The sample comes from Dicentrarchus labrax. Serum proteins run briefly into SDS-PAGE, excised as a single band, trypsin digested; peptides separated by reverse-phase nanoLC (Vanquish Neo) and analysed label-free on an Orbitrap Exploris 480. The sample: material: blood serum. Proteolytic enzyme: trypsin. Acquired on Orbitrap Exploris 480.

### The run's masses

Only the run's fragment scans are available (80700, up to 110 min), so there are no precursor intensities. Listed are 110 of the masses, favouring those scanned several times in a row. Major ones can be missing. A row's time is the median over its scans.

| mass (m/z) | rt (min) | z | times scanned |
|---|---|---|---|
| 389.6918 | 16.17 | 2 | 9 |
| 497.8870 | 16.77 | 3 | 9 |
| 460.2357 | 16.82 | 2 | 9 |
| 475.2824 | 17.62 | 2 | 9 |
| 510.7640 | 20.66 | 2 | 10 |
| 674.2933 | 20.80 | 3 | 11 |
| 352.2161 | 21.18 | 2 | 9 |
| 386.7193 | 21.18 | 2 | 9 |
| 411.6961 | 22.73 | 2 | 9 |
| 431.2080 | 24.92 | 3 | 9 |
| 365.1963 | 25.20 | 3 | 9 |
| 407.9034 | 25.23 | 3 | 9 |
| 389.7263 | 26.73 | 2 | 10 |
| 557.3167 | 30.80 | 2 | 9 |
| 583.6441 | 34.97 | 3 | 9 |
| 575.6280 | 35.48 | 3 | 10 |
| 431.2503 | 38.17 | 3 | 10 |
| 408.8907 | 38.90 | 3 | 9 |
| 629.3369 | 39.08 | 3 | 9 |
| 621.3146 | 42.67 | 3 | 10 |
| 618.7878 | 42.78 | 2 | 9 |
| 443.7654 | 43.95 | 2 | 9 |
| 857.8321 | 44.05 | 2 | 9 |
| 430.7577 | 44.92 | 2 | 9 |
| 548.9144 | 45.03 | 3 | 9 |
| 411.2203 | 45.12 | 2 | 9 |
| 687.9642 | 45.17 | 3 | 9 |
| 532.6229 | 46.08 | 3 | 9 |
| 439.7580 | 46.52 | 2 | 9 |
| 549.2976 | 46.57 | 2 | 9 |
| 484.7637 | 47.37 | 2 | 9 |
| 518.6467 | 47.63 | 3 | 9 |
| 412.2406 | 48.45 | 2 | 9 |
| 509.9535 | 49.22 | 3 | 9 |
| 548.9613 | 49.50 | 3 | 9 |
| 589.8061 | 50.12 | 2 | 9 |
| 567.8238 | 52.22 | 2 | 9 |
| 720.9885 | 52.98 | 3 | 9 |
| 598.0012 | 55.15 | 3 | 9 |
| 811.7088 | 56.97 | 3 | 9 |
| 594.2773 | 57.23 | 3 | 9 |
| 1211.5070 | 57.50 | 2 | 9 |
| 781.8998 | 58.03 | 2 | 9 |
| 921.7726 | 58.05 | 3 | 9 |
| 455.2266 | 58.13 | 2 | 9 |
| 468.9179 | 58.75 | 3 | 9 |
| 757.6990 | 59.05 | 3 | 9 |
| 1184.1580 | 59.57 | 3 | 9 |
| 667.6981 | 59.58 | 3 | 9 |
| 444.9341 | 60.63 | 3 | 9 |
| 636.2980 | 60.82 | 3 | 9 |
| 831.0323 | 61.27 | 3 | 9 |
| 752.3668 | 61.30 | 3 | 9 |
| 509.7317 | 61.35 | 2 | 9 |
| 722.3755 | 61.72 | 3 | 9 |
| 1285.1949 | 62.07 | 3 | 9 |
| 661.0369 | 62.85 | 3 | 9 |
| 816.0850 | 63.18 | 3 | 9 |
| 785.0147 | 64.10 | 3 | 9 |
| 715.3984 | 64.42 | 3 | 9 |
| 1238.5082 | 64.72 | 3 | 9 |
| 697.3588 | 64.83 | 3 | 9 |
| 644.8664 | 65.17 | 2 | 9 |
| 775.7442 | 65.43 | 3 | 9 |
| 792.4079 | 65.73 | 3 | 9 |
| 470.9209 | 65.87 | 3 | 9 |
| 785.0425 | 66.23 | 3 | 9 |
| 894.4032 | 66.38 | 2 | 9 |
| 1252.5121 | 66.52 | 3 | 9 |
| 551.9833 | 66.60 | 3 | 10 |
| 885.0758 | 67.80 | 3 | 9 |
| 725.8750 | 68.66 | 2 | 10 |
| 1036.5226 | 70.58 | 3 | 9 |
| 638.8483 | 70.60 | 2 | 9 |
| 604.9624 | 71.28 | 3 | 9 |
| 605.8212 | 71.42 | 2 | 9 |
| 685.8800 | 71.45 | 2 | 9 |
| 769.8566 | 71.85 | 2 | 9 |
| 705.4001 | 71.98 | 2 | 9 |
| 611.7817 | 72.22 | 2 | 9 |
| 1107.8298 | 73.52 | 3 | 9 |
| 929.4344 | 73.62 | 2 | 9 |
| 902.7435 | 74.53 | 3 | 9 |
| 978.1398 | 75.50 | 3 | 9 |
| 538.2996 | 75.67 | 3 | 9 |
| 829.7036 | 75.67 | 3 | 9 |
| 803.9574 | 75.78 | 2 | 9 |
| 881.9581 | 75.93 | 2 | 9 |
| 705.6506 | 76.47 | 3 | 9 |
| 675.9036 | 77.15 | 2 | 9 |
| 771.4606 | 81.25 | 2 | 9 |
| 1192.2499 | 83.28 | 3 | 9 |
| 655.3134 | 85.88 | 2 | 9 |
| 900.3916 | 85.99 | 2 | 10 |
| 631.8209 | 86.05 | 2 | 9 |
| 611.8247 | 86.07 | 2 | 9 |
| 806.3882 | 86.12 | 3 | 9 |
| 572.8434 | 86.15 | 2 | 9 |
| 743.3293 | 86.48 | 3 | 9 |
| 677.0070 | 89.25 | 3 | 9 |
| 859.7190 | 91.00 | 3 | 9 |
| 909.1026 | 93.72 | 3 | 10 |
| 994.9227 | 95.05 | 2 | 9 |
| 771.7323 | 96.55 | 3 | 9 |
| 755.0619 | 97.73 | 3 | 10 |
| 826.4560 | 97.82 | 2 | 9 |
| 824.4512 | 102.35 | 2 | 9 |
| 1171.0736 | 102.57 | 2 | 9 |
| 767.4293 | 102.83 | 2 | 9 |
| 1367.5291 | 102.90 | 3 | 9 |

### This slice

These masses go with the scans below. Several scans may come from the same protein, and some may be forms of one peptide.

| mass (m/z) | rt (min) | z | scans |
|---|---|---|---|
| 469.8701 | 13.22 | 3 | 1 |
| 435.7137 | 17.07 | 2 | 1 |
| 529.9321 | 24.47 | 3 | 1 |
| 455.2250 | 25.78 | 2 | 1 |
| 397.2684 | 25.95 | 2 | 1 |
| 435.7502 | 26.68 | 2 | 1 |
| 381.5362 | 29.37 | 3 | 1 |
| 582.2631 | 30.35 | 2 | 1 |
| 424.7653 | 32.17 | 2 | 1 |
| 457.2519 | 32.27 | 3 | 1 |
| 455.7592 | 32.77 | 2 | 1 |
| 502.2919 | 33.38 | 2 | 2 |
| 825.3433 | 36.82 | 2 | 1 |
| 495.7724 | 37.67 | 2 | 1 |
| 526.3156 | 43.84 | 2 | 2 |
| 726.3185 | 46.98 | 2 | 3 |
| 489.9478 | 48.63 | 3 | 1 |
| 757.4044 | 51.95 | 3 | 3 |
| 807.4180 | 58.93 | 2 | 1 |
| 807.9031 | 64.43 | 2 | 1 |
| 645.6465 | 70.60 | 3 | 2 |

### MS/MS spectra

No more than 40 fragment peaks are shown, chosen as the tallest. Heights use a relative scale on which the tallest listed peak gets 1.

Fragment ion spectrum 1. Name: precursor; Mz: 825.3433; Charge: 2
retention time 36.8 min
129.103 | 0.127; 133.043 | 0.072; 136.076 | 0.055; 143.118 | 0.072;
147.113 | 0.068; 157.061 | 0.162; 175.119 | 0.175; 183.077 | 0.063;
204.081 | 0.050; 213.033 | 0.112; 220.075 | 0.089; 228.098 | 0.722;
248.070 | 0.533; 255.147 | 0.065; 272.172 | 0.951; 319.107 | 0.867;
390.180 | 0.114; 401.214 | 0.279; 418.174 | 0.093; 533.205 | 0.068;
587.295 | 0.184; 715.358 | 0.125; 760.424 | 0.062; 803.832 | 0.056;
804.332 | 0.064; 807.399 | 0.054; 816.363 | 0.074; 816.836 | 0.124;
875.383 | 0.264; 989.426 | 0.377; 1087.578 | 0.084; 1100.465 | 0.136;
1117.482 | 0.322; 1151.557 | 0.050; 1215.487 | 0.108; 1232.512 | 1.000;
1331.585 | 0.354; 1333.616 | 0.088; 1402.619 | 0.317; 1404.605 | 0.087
First choice: SC[+57.0215]AVDQNC[+57.0215]QWEPR
Match probability: 0.99
Protein: Attractin (atrn, A0A8C4I4W0)
Interpreted peaks: 133.043 = imm. C(cam), 175.119 = y1, 220.075 = a2, 248.070 = b2, 255.147 = y2-NH3, 272.172 = y2, 319.107 = b3, 390.180 = a4, 401.214 = y3, 418.174 = b4, 533.205 = b5, 587.295 = y4, 715.358 = y5, 816.836 = prec-NH3^2, 875.383 = y6, 989.426 = y7, 1100.465 = y8-NH3, 1117.482 = y8, 1215.487 = y9-NH3, 1232.512 = y9, 1331.585 = y10, 1402.619 = y11

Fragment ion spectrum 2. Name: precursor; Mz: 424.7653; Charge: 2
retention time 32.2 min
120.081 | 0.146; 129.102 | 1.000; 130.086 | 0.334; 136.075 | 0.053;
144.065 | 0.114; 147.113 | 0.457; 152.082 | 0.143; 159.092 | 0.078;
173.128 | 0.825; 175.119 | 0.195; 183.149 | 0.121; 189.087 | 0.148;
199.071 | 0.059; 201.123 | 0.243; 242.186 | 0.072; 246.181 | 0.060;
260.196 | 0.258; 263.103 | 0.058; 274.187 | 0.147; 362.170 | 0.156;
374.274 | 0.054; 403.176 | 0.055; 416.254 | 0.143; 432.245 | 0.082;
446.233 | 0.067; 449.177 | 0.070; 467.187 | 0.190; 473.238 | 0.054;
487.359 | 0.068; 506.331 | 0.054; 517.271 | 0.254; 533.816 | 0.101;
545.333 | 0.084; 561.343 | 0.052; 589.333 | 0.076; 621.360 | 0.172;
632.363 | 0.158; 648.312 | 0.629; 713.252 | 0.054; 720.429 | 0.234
First choice: KVDFVLK
Match probability: 0.99
Protein: Attractin (atrn, A0A8C4I4W0)
Interpreted peaks: 120.081 = imm. F, 129.102 = y1-H2O, 130.086 = y1-NH3, 147.113 = y1, 242.186 = y2-H2O, 260.196 = y2, 362.170 = VDF internal, 416.254 = prec-NH3^2, 473.238 = b4-NH3, 506.331 = y4, 561.343 = a5, 589.333 = b5, 621.360 = y5, 720.429 = y6

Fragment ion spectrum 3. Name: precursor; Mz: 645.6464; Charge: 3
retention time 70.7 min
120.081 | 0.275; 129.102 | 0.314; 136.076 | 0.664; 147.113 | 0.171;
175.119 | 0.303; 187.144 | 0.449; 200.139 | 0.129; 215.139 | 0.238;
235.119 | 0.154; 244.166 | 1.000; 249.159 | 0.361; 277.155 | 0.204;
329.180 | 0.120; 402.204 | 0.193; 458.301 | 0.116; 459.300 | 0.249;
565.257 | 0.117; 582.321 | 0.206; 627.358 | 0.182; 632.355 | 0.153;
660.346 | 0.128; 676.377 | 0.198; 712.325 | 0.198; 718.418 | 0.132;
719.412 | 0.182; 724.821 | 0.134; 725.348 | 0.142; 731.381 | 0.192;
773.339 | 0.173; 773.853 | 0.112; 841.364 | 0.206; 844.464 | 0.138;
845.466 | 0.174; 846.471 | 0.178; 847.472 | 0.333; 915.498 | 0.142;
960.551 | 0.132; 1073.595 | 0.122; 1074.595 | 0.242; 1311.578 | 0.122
First choice: LYIPHNDQLEFMC[+57.0215]VR
Match probability: 0.99
Protein: Sushi domain-containing protein (A0A8P4GCI1)
Interpreted peaks: 120.081 = imm. F, 136.076 = imm. Y, 175.119 = y1, 249.159 = a2, 277.155 = b2, 565.257 = y4, 712.325 = y5, 724.821 = y11^2, 773.339 = y12^2, 841.364 = y6, 1311.578 = y10

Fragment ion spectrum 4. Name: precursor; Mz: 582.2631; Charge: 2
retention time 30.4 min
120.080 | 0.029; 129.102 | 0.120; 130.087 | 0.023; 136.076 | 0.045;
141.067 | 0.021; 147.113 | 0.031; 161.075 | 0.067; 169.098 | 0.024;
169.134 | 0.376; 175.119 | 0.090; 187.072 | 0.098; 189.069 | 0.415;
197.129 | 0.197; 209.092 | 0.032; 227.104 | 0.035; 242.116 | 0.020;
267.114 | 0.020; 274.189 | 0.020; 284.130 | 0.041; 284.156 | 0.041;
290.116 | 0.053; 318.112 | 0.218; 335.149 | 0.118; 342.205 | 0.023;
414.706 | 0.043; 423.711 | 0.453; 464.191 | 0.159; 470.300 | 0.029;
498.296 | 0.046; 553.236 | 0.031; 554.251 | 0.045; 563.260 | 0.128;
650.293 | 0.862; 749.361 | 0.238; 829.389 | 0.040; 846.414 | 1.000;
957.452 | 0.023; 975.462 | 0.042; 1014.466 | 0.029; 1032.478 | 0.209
First choice: MGEPVSVEC[+57.0215]R
Match probability: 0.99
Protein: Ig-like domain-containing protein (LOC127354607, A0A8C4IK33)
Interpreted peaks: 161.075 = a2, 169.134 = PV-CO internal, 175.119 = y1, 187.072 = GE internal, 189.069 = b2, 197.129 = PV internal, 209.092 = EP-H2O internal, 227.104 = EP internal, 290.116 = a3, 318.112 = b3, 335.149 = y2, 414.706 = y7-H2O^2, 423.711 = y7^2, 464.191 = y3, 563.260 = y4, 650.293 = y5, 749.361 = y6, 846.414 = y7, 957.452 = y8-H2O, 975.462 = y8, 1014.466 = y9-H2O, 1032.478 = y9

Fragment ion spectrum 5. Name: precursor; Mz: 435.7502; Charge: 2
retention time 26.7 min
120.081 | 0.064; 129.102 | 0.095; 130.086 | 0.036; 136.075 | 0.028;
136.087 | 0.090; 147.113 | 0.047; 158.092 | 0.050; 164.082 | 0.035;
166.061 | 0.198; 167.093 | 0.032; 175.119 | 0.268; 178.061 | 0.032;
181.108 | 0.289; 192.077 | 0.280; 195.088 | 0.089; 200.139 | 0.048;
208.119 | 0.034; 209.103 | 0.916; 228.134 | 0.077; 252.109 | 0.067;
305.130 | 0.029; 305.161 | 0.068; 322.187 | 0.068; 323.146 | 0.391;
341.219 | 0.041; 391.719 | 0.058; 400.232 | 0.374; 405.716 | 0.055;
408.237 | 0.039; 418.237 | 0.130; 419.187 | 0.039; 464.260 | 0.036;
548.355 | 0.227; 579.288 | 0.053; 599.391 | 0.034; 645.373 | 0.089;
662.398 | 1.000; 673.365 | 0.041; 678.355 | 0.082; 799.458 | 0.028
First choice: AHNIIFR
Match probability: 0.99
Protein: Sushi domain-containing protein (A0A8P4GCI1)
Interpreted peaks: 120.081 = imm. F, 158.092 = y1-NH3, 175.119 = y1, 181.108 = a2, 200.139 = NI-CO internal, 209.103 = b2, 228.134 = NI internal, 252.109 = HN internal, 305.161 = y2-NH3, 322.187 = y2, 323.146 = b3, 341.219 = NII internal, 391.719 = y6-NH3^2, 400.232 = y6^2, 548.355 = y4, 645.373 = y5-NH3, 662.398 = y5, 799.458 = y6

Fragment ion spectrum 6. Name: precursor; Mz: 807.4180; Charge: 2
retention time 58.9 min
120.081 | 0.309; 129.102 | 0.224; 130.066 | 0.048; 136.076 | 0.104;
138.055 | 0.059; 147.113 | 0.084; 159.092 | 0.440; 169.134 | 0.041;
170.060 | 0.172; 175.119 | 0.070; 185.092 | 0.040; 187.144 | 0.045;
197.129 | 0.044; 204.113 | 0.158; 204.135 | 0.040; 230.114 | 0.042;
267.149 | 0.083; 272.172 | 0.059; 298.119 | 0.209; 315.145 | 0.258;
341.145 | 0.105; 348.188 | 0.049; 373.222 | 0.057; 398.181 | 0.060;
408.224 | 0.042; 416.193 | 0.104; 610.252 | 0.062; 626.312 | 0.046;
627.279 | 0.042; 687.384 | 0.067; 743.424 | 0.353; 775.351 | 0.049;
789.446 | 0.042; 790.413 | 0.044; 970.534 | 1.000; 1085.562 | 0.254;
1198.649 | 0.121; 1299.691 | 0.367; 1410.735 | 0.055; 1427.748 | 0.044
First choice: WQTLDPSVNTVTPR
Match probability: 0.99
Protein: Attractin (atrn, A0A8C4I4W0)
Interpreted peaks: 159.092 = imm. W, 175.119 = y1, 185.092 = PS internal, 230.114 = QT internal, 272.172 = y2, 298.119 = b2-NH3, 315.145 = b2, 373.222 = y3, 398.181 = b3-H2O, 416.193 = b3, 627.279 = b5-NH3, 687.384 = y6, 970.534 = y9, 1085.562 = y10, 1198.649 = y11, 1299.691 = y12, 1410.735 = y13-NH3, 1427.748 = y13

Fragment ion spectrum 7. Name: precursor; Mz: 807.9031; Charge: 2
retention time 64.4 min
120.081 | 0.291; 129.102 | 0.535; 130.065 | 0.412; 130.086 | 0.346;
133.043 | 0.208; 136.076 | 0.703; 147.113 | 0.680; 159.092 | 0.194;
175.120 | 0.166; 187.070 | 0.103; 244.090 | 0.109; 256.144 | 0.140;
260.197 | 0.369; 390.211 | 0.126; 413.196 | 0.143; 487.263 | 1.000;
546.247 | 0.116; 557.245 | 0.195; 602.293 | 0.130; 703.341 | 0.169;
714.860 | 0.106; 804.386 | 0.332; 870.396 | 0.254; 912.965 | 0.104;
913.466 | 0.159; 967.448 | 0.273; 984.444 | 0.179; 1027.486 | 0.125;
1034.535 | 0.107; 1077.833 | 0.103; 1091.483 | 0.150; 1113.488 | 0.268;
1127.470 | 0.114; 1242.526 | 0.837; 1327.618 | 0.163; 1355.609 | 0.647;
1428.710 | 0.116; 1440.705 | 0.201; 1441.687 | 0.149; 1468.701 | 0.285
First choice: C[+39.9949]LRPC[+57.0215]TVNEELIK
Match probability: 0.70
Protein: Sushi domain-containing protein (A0A8P4GCI1), if the peptide is right
Interpreted peaks: 129.102 = y1-H2O, 130.086 = y1-NH3, 133.043 = imm. C(cam), 147.113 = y1, 260.197 = y2, 413.196 = b3, 557.245 = b9^2, 870.396 = b7, 984.444 = b8, 1113.488 = b9, 1242.526 = b10, 1327.618 = a11, 1355.609 = b11, 1440.705 = a12, 1468.701 = b12

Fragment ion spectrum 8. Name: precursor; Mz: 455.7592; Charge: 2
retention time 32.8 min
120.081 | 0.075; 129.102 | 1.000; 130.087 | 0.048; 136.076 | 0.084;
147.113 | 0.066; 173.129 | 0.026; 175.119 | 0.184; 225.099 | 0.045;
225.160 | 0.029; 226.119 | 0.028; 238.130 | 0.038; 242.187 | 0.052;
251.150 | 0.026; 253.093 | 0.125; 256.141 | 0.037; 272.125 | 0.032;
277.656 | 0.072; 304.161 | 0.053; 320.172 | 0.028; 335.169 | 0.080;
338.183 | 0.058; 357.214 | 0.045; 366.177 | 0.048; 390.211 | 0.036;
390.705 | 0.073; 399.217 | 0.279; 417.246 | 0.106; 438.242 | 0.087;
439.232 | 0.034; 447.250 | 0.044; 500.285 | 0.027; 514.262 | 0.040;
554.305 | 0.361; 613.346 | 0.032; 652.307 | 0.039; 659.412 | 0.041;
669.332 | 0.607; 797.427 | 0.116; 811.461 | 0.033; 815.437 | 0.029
First choice: LKDIHER
Match probability: 0.70
Interpreted peaks: 175.119 = y1, 225.160 = b2-NH3, 242.187 = b2, 251.150 = IH internal, 277.656 = y4^2, 304.161 = y2, 335.169 = y5^2, 357.214 = b3, 366.177 = DIH internal, 390.211 = y6-H2O^2, 390.705 = y6-NH3^2, 399.217 = y6^2, 447.250 = prec-NH3^2, 554.305 = y4, 652.307 = y5-NH3, 669.332 = y5, 797.427 = y6

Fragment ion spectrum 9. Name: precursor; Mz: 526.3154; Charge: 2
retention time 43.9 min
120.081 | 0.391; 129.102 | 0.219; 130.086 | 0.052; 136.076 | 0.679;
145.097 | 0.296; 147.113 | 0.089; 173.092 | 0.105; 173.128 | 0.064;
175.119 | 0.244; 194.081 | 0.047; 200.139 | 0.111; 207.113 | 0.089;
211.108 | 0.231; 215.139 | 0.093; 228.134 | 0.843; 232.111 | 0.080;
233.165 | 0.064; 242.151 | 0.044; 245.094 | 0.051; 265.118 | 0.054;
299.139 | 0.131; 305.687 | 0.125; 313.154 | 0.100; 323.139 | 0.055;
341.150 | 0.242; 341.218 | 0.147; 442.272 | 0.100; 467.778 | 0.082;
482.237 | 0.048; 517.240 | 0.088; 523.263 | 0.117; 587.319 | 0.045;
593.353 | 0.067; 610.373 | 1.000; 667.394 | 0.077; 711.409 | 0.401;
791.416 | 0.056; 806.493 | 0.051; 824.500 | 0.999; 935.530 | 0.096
First choice: VQLTPAGPLR
Match probability: 0.90
Protein: Ig-like domain-containing protein (LOC127354607, A0A8C4IK33)
Interpreted peaks: 175.119 = y1, 200.139 = a2, 211.108 = b2-NH3, 215.139 = LT internal, 228.134 = b2, 242.151 = QL internal, 305.687 = y6^2, 341.218 = b3, 467.778 = y9-H2O^2, 610.373 = y6, 711.409 = y7, 806.493 = y8-H2O, 824.500 = y8, 935.530 = y9-NH3

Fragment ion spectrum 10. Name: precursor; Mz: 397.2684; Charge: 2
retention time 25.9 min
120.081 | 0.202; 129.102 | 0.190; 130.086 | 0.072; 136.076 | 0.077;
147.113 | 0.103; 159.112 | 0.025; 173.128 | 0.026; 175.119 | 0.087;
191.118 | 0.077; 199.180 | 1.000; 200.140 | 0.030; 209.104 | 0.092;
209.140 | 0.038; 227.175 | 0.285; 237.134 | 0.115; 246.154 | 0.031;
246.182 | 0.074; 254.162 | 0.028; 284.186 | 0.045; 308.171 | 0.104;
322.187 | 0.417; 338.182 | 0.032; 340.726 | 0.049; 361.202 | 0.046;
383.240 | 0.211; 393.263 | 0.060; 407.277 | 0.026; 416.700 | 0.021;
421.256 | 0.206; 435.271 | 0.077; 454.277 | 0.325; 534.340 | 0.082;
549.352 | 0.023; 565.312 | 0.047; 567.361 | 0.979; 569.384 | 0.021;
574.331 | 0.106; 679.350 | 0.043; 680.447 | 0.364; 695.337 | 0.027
First choice: LLIAHVK
Match probability: 0.95
Protein: Ig-like domain-containing protein (LOC127354607, A0A8C4IK33)
Interpreted peaks: 129.102 = y1-H2O, 130.086 = y1-NH3, 147.113 = y1, 199.180 = a2, 209.104 = AH internal, 209.140 = HV-CO internal, 227.175 = b2, 237.134 = HV internal, 246.182 = y2, 284.186 = y5^2, 308.171 = AHV internal, 322.187 = IAH internal, 340.726 = y6^2, 383.240 = y3, 421.256 = IAHV internal, 435.271 = LIAH internal, 454.277 = y4, 567.361 = y5, 680.447 = y6

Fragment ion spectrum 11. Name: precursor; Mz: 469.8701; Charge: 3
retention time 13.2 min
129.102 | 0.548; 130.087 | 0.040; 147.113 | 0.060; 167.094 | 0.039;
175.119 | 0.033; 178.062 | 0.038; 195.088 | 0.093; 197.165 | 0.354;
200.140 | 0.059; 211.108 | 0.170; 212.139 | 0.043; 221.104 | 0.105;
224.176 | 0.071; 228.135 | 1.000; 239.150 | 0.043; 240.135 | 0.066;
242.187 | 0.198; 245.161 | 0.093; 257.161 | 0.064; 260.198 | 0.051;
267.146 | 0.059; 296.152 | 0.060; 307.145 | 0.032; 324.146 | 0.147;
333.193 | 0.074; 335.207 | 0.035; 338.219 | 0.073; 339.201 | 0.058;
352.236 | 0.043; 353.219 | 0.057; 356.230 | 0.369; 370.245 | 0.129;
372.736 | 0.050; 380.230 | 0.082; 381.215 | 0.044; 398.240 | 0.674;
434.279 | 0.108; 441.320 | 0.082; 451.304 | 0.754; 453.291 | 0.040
First choice: none found

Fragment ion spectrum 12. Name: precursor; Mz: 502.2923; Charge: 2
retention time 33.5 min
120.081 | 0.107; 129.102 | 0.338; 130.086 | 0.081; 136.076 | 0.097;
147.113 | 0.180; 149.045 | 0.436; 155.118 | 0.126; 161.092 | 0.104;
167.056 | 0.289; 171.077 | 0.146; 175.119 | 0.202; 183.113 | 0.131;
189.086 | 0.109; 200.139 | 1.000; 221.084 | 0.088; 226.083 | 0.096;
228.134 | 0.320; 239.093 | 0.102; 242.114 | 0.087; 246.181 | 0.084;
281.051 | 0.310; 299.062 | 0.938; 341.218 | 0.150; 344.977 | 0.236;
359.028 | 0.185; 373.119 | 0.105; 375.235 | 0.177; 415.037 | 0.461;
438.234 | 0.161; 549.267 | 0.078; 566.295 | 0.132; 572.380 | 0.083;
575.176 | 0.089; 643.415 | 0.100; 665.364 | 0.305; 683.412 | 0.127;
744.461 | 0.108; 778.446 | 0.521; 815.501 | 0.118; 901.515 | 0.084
First choice: STATAVLNVK
Match probability: 0.90
Protein: Ig-like domain-containing protein (LOC127354607, A0A8C4IK33)
Interpreted peaks: 129.102 = y1-H2O, 130.086 = y1-NH3, 147.113 = y1, 161.092 = a2, 171.077 = b2-H2O, 189.086 = b2, 242.114 = b3-H2O, 246.181 = y2, 572.380 = y5, 643.415 = y6, 744.461 = y7, 815.501 = y8

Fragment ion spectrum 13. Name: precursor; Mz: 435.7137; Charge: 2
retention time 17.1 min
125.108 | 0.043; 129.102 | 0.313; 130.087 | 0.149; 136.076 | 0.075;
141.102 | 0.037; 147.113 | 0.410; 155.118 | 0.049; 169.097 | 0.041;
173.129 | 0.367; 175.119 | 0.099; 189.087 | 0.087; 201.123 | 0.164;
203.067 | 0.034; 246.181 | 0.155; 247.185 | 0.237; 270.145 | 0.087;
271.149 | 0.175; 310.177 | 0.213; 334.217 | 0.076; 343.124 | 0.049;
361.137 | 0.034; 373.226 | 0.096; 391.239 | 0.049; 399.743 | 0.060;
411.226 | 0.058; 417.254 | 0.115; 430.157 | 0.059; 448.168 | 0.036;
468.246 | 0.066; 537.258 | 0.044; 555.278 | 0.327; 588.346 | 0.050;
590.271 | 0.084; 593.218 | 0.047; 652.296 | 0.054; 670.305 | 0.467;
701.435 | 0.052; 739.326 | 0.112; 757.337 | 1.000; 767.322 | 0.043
First choice: LSDSGTYK
Match probability: 0.99
Protein: Ig-like domain-containing protein (LOC127354607, A0A8C4IK33)
Interpreted peaks: 129.102 = y1-H2O, 130.087 = y1-NH3, 136.076 = imm. Y, 147.113 = y1, 173.129 = a2, 201.123 = b2, 203.067 = SD internal, 310.177 = y2, 361.137 = DSGT internal, 411.226 = y3, 468.246 = y4, 555.278 = y5, 652.296 = y6-H2O, 670.305 = y6, 739.326 = y7-H2O, 757.337 = y7

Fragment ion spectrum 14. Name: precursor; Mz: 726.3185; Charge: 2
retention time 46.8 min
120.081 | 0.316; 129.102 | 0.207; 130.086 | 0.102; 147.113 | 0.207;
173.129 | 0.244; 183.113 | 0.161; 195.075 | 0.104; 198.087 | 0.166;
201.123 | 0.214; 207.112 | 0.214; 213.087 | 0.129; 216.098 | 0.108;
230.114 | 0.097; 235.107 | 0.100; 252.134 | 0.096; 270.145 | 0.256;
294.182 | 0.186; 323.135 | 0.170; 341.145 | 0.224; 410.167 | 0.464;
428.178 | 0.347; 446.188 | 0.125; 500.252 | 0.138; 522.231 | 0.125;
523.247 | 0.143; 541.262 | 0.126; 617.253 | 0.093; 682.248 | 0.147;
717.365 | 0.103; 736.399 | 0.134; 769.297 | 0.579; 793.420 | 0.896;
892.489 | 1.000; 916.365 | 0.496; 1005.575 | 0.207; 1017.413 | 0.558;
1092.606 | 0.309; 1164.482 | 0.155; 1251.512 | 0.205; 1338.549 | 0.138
First choice: LSSFTFSC[+57.0215]C[+57.0215]QSK
Match probability: 0.99
Protein: UPAR/Ly6 domain-containing protein (A0A8C4GP85)
Interpreted peaks: 120.081 = imm. F, 129.102 = y1-H2O, 130.086 = y1-NH3, 147.113 = y1, 173.129 = a2, 183.113 = b2-H2O, 201.123 = b2, 270.145 = b3-H2O, 522.231 = y4, 617.253 = y10-H2O^2, 769.297 = y6, 916.365 = y7, 1017.413 = y8, 1164.482 = y9, 1251.512 = y10, 1338.549 = y11
Looks chimeric with: ETQSIVGSQQVFK, charge 2, m/z 725.88; its peaks: 294.182 = y2, 446.188 = b4, 736.399 = y6, 793.420 = y7, 892.489 = y8, 1005.575 = y9, 1092.606 = y10

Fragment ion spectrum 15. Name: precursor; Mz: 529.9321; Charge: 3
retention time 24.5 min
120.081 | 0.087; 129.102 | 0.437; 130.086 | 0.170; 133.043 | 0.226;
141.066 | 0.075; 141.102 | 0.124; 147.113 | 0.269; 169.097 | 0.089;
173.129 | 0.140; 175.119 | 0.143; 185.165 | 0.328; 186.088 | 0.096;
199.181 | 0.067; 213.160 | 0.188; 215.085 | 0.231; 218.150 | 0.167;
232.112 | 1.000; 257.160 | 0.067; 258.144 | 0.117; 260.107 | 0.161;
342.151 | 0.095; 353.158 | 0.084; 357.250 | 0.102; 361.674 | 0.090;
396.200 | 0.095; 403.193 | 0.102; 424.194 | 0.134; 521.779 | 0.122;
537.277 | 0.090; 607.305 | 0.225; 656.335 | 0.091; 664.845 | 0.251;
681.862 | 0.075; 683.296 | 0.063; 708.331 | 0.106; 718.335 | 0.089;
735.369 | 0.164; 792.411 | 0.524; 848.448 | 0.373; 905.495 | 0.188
First choice: C[+57.0215]VATNHIGSSETLAK
Match probability: 0.90
Protein: Ig-like domain-containing protein (LOC127354607, A0A8C4IK33)
Interpreted peaks: 129.102 = y1-H2O, 130.086 = y1-NH3, 133.043 = a1, 147.113 = y1, 218.150 = y2, 232.112 = a2, 258.144 = IGS internal, 260.107 = b2, 342.151 = b6^2, 353.158 = TNH internal, 424.194 = ATNH internal, 521.779 = y10^2, 656.335 = y13-NH3^2, 664.845 = y13^2, 683.296 = b6, 792.411 = y8, 905.495 = y9

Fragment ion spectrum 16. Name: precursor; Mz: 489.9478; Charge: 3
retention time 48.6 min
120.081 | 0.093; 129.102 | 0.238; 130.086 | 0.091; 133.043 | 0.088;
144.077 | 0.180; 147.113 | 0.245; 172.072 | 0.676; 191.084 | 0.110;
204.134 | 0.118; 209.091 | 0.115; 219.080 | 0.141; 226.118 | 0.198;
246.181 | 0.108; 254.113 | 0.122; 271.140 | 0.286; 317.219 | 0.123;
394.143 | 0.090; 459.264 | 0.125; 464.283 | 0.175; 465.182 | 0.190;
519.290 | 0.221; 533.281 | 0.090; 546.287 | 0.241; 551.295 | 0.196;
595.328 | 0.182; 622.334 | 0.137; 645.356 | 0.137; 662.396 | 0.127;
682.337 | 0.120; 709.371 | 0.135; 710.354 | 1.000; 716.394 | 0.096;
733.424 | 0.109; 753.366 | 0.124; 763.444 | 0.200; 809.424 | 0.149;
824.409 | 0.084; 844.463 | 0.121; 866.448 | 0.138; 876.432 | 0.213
First choice: HTVAGGVLTLTSVGR
Match probability: 0.60
Protein: Ig-like domain-containing protein (LOC127354607, A0A8C4IK33), if the peptide is right
Interpreted peaks: 464.283 = y9-H2O^2, 519.290 = y5, 622.334 = b7, 716.394 = y7-NH3, 733.424 = y7
Looks chimeric with: AHGATIMAAVGDAVGK, charge 3, m/z 490.26; its peaks: 147.113 = y1, 204.134 = y2, 546.287 = y6, 551.295 = b6, 645.356 = y7, 682.337 = b7, 753.366 = b8, 824.409 = b9

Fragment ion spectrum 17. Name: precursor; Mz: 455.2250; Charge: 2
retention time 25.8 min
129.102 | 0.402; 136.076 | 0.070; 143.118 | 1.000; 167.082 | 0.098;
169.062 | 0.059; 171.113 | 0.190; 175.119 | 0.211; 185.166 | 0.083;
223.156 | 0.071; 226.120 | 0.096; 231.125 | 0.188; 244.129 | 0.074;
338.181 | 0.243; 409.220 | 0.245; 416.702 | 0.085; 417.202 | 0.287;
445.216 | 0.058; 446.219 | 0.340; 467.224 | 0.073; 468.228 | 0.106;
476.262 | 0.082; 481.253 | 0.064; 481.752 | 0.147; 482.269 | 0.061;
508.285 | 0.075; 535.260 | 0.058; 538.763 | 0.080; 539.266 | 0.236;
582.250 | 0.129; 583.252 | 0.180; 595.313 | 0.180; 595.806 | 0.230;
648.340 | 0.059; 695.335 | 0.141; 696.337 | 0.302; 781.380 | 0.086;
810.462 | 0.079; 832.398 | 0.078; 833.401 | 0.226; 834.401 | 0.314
First choice: QGESVSFR
Match probability: 0.90
Protein: Ig-like domain-containing protein (LOC127354607, A0A8C4IK33)
Interpreted peaks: 169.062 = b2-NH3, 175.119 = y1, 409.220 = y3, 446.219 = prec-H2O^2, 508.285 = y4, 595.313 = y5, 781.380 = y7

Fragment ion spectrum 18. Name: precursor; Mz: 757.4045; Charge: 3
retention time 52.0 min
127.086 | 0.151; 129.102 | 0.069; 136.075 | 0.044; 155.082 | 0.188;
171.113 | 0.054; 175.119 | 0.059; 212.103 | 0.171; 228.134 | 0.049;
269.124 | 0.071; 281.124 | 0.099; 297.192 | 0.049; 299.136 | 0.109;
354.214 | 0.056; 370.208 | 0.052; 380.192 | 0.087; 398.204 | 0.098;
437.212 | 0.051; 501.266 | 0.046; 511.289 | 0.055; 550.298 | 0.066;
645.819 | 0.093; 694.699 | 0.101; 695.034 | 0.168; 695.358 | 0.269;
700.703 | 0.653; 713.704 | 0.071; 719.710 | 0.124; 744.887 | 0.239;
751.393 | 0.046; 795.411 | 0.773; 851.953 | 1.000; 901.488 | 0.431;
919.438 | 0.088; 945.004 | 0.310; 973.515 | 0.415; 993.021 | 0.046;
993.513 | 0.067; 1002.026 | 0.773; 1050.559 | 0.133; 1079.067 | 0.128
First choice: LGPGGSVLTVVNTRPGNQGQYR
Match probability: 0.99
Protein: Ig-like domain-containing protein (LOC127354607, A0A8C4IK33)
Interpreted peaks: 127.086 = GP-CO internal, 136.075 = imm. Y, 155.082 = GP internal, 171.113 = b2, 175.119 = y1, 212.103 = GPG internal, 269.124 = PGN internal, 299.136 = PGGS internal, 398.204 = PGGSV internal, 511.289 = PGGSVL internal, 550.298 = b7-H2O, 645.819 = y11^2, 695.358 = y12^2, 700.703 = y20^3, 719.710 = y21^3, 744.887 = y13^2, 795.411 = y14^2, 851.953 = y15^2, 901.488 = y16^2, 919.438 = y8, 945.004 = y17^2, 973.515 = y18^2, 993.021 = y19-H2O^2, 993.513 = y19-NH3^2, 1002.026 = y19^2, 1050.559 = y20^2, 1079.067 = y21^2

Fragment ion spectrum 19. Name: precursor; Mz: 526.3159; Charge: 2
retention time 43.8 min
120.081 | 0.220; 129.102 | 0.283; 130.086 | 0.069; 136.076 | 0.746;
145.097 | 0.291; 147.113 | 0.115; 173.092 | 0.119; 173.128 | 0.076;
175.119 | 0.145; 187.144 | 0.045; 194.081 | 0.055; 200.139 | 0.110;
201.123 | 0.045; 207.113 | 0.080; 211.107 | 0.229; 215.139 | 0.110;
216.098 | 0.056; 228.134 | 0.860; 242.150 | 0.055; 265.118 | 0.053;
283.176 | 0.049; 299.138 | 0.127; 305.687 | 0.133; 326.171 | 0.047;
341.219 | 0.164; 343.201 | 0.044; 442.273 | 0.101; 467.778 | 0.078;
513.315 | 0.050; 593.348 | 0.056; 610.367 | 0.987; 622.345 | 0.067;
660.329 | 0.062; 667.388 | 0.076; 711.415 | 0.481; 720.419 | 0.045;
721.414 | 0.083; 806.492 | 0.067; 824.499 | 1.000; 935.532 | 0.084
The same precursor as scan 9 and at about the same time. Shared peaks include scan 9's b2, b3, y1, y6^2, y7 and y8.
First choice: VQLTPAGPLR
Match probability: 0.99
Protein: Ig-like domain-containing protein (LOC127354607, A0A8C4IK33)
Interpreted peaks: 175.119 = y1, 187.144 = LT-CO internal, 200.139 = a2, 211.107 = b2-NH3, 215.139 = LT internal, 228.134 = b2, 242.150 = QL internal, 305.687 = y6^2, 341.219 = b3, 343.201 = QLT internal, 467.778 = y9-H2O^2, 513.315 = y5, 711.415 = y7, 806.492 = y8-H2O, 824.499 = y8, 935.532 = y9-NH3

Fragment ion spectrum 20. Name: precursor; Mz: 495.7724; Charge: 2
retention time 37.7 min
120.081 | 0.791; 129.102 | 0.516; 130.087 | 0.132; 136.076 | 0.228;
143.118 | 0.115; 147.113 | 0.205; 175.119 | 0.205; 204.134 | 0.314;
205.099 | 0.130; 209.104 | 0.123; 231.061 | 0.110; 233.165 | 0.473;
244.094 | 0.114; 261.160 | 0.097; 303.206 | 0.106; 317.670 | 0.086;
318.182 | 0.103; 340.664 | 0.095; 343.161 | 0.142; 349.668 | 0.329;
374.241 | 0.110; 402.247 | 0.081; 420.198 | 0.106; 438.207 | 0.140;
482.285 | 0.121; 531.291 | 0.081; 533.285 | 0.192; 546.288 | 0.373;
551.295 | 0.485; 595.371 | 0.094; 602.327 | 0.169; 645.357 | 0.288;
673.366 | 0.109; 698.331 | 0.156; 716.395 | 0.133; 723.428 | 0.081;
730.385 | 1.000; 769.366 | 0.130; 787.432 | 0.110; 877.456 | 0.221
First choice: LFGAAEVQR
Match probability: 0.99
Protein: Spectrin alpha chain, non-erythrocytic 1 (sptan1, A0A8C4ER16)
Interpreted peaks: 120.081 = imm. F, 175.119 = y1, 233.165 = a2, 261.160 = b2, 318.182 = b3, 402.247 = y3, 531.291 = y4, 602.327 = y5, 673.366 = y6, 730.385 = y7, 877.456 = y8
Looks chimeric with: AHGATIM[+15.9949]AAVGDAVGK, charge 3, m/z 495.59; its peaks: 147.113 = y1, 204.134 = y2, 209.104 = b2, 303.206 = y3, 374.241 = y4, 438.207 = b5, 546.288 = y6, 551.295 = b6, 645.357 = y7, 698.331 = b7, 716.395 = y8, 769.366 = b8, 787.432 = y9

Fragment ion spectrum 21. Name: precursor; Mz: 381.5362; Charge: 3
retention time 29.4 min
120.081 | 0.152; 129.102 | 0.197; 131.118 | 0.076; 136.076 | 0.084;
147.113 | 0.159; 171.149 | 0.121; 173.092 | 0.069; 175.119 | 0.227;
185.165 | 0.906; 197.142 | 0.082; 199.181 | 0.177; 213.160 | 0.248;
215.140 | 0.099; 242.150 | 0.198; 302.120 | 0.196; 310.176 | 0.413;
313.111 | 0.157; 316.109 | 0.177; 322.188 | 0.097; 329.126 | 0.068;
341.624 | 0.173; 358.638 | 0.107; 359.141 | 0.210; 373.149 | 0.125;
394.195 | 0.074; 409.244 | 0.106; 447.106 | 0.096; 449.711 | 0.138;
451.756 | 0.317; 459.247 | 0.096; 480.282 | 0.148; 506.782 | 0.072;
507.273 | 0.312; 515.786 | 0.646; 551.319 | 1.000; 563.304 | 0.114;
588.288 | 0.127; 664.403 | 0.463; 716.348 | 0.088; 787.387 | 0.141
First choice: LLEAQEHFR
Match probability: 0.99
Protein: Spectrin alpha chain, non-erythrocytic 1 (sptan1, A0A8C4ER16)
Interpreted peaks: 120.081 = imm. F, 175.119 = y1, 199.181 = a2, 322.188 = y2, 394.195 = y6^2, 409.244 = b4-H2O, 449.711 = y7-H2O^2, 459.247 = y3, 588.288 = y4, 716.348 = y5, 787.387 = y6

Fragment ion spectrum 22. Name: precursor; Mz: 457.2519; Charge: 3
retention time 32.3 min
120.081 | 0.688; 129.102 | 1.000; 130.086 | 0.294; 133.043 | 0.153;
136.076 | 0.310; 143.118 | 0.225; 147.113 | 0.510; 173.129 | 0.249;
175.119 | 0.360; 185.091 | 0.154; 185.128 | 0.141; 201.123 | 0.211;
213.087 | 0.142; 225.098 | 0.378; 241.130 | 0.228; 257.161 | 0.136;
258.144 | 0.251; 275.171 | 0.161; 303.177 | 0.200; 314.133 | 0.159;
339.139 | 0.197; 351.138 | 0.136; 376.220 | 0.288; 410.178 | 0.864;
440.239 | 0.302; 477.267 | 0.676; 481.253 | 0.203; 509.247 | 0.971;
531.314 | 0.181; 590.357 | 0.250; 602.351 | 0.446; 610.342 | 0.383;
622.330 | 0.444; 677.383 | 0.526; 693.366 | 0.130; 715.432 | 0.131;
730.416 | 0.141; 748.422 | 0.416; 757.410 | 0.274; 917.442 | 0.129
First choice: SHNAVLASLTTQK
Match probability: 0.99
Protein: Attractin (atrn, A0A8C4I4W0)
Interpreted peaks: 129.102 = y1-H2O, 130.086 = y1-NH3, 147.113 = y1, 173.129 = SL-CO internal, 185.128 = LA internal, 201.123 = SL internal, 225.098 = b2, 257.161 = y2-H2O, 258.144 = y2-NH3, 275.171 = y2, 339.139 = b3, 376.220 = y3, 410.178 = b4, 477.267 = y4, 481.253 = a5, 509.247 = b5, 590.357 = y5, 622.330 = b6, 677.383 = y6, 693.366 = b7, 730.416 = y7-H2O, 748.422 = y7

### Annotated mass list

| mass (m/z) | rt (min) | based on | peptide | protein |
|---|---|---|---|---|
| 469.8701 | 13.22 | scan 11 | no label | - |
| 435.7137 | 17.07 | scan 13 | LSDSGTYK | Ig-like domain-containing protein (A0A8C4IK33) |
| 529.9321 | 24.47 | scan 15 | C[+57.0215]VATNHIGSSETLAK | Ig-like domain-containing protein (A0A8C4IK33) |
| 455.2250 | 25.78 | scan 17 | QGESVSFR | Ig-like domain-containing protein (A0A8C4IK33) |
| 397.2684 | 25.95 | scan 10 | LLIAHVK | Ig-like domain-containing protein (A0A8C4IK33) |
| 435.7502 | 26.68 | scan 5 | AHNIIFR | Sushi domain-containing protein (A0A8P4GCI1) |
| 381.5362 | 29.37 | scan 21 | LLEAQEHFR | sptan1 |
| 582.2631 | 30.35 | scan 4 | MGEPVSVEC[+57.0215]R | Ig-like domain-containing protein (A0A8C4IK33) |
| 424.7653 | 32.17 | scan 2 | KVDFVLK | atrn |
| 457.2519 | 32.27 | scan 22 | SHNAVLASLTTQK | atrn |
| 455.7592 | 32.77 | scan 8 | LKDIHER (uncertain) | - |
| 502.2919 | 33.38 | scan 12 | STATAVLNVK | Ig-like domain-containing protein (A0A8C4IK33) |
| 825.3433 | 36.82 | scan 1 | SC[+57.0215]AVDQNC[+57.0215]QWEPR | atrn |
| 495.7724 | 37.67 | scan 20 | LFGAAEVQR | sptan1 |
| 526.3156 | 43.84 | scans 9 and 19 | VQLTPAGPLR | Ig-like domain-containing protein (A0A8C4IK33) |
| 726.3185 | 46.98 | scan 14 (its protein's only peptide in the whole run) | LSSFTFSC[+57.0215]C[+57.0215]QSK | UPAR/Ly6 domain-containing protein (A0A8C4GP85) (rests on one peptide) |
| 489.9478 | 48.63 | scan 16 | HTVAGGVLTLTSVGR (uncertain) | Ig-like domain-containing protein (A0A8C4IK33), if the peptide is right |
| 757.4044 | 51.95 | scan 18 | LGPGGSVLTVVNTRPGNQGQYR | Ig-like domain-containing protein (A0A8C4IK33) |
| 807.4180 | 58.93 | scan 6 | WQTLDPSVNTVTPR | atrn |
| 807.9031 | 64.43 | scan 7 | C[+39.9949]LRPC[+57.0215]TVNEELIK (uncertain) | Sushi domain-containing protein (A0A8P4GCI1), if the peptide is right |
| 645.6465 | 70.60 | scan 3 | LYIPHNDQLEFMC[+57.0215]VR | Sushi domain-containing protein (A0A8P4GCI1) |

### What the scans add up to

- Scans 1, 2, 6 and 22: 4 peptides of Attractin (atrn, A0A8C4I4W0). These scans cover residues 356-369, 738-750 and 792-811 of its 1405 residues.
- Scans 3 and 5: 2 peptides of Sushi domain-containing protein (A0A8P4GCI1). These scans cover residues 139-145 and 152-166 of its 195 residues. Scan 7 may belong here too.
- Scans 4, 9, 10, 12, 13, 15, 17, 18 and 19: 8 peptides of Ig-like domain-containing protein (LOC127354607, A0A8C4IK33). These scans cover residues 35-42, 70-91, 101-110, 115-124, 127-136 and 346-375 of its 380 residues. Scan 16 may belong here too.
- Scans 20 and 21: 2 peptides of Spectrin alpha chain, non-erythrocytic 1 (sptan1, A0A8C4ER16). These scans cover residues 251-259 and 2086-2094 of its 2479 residues.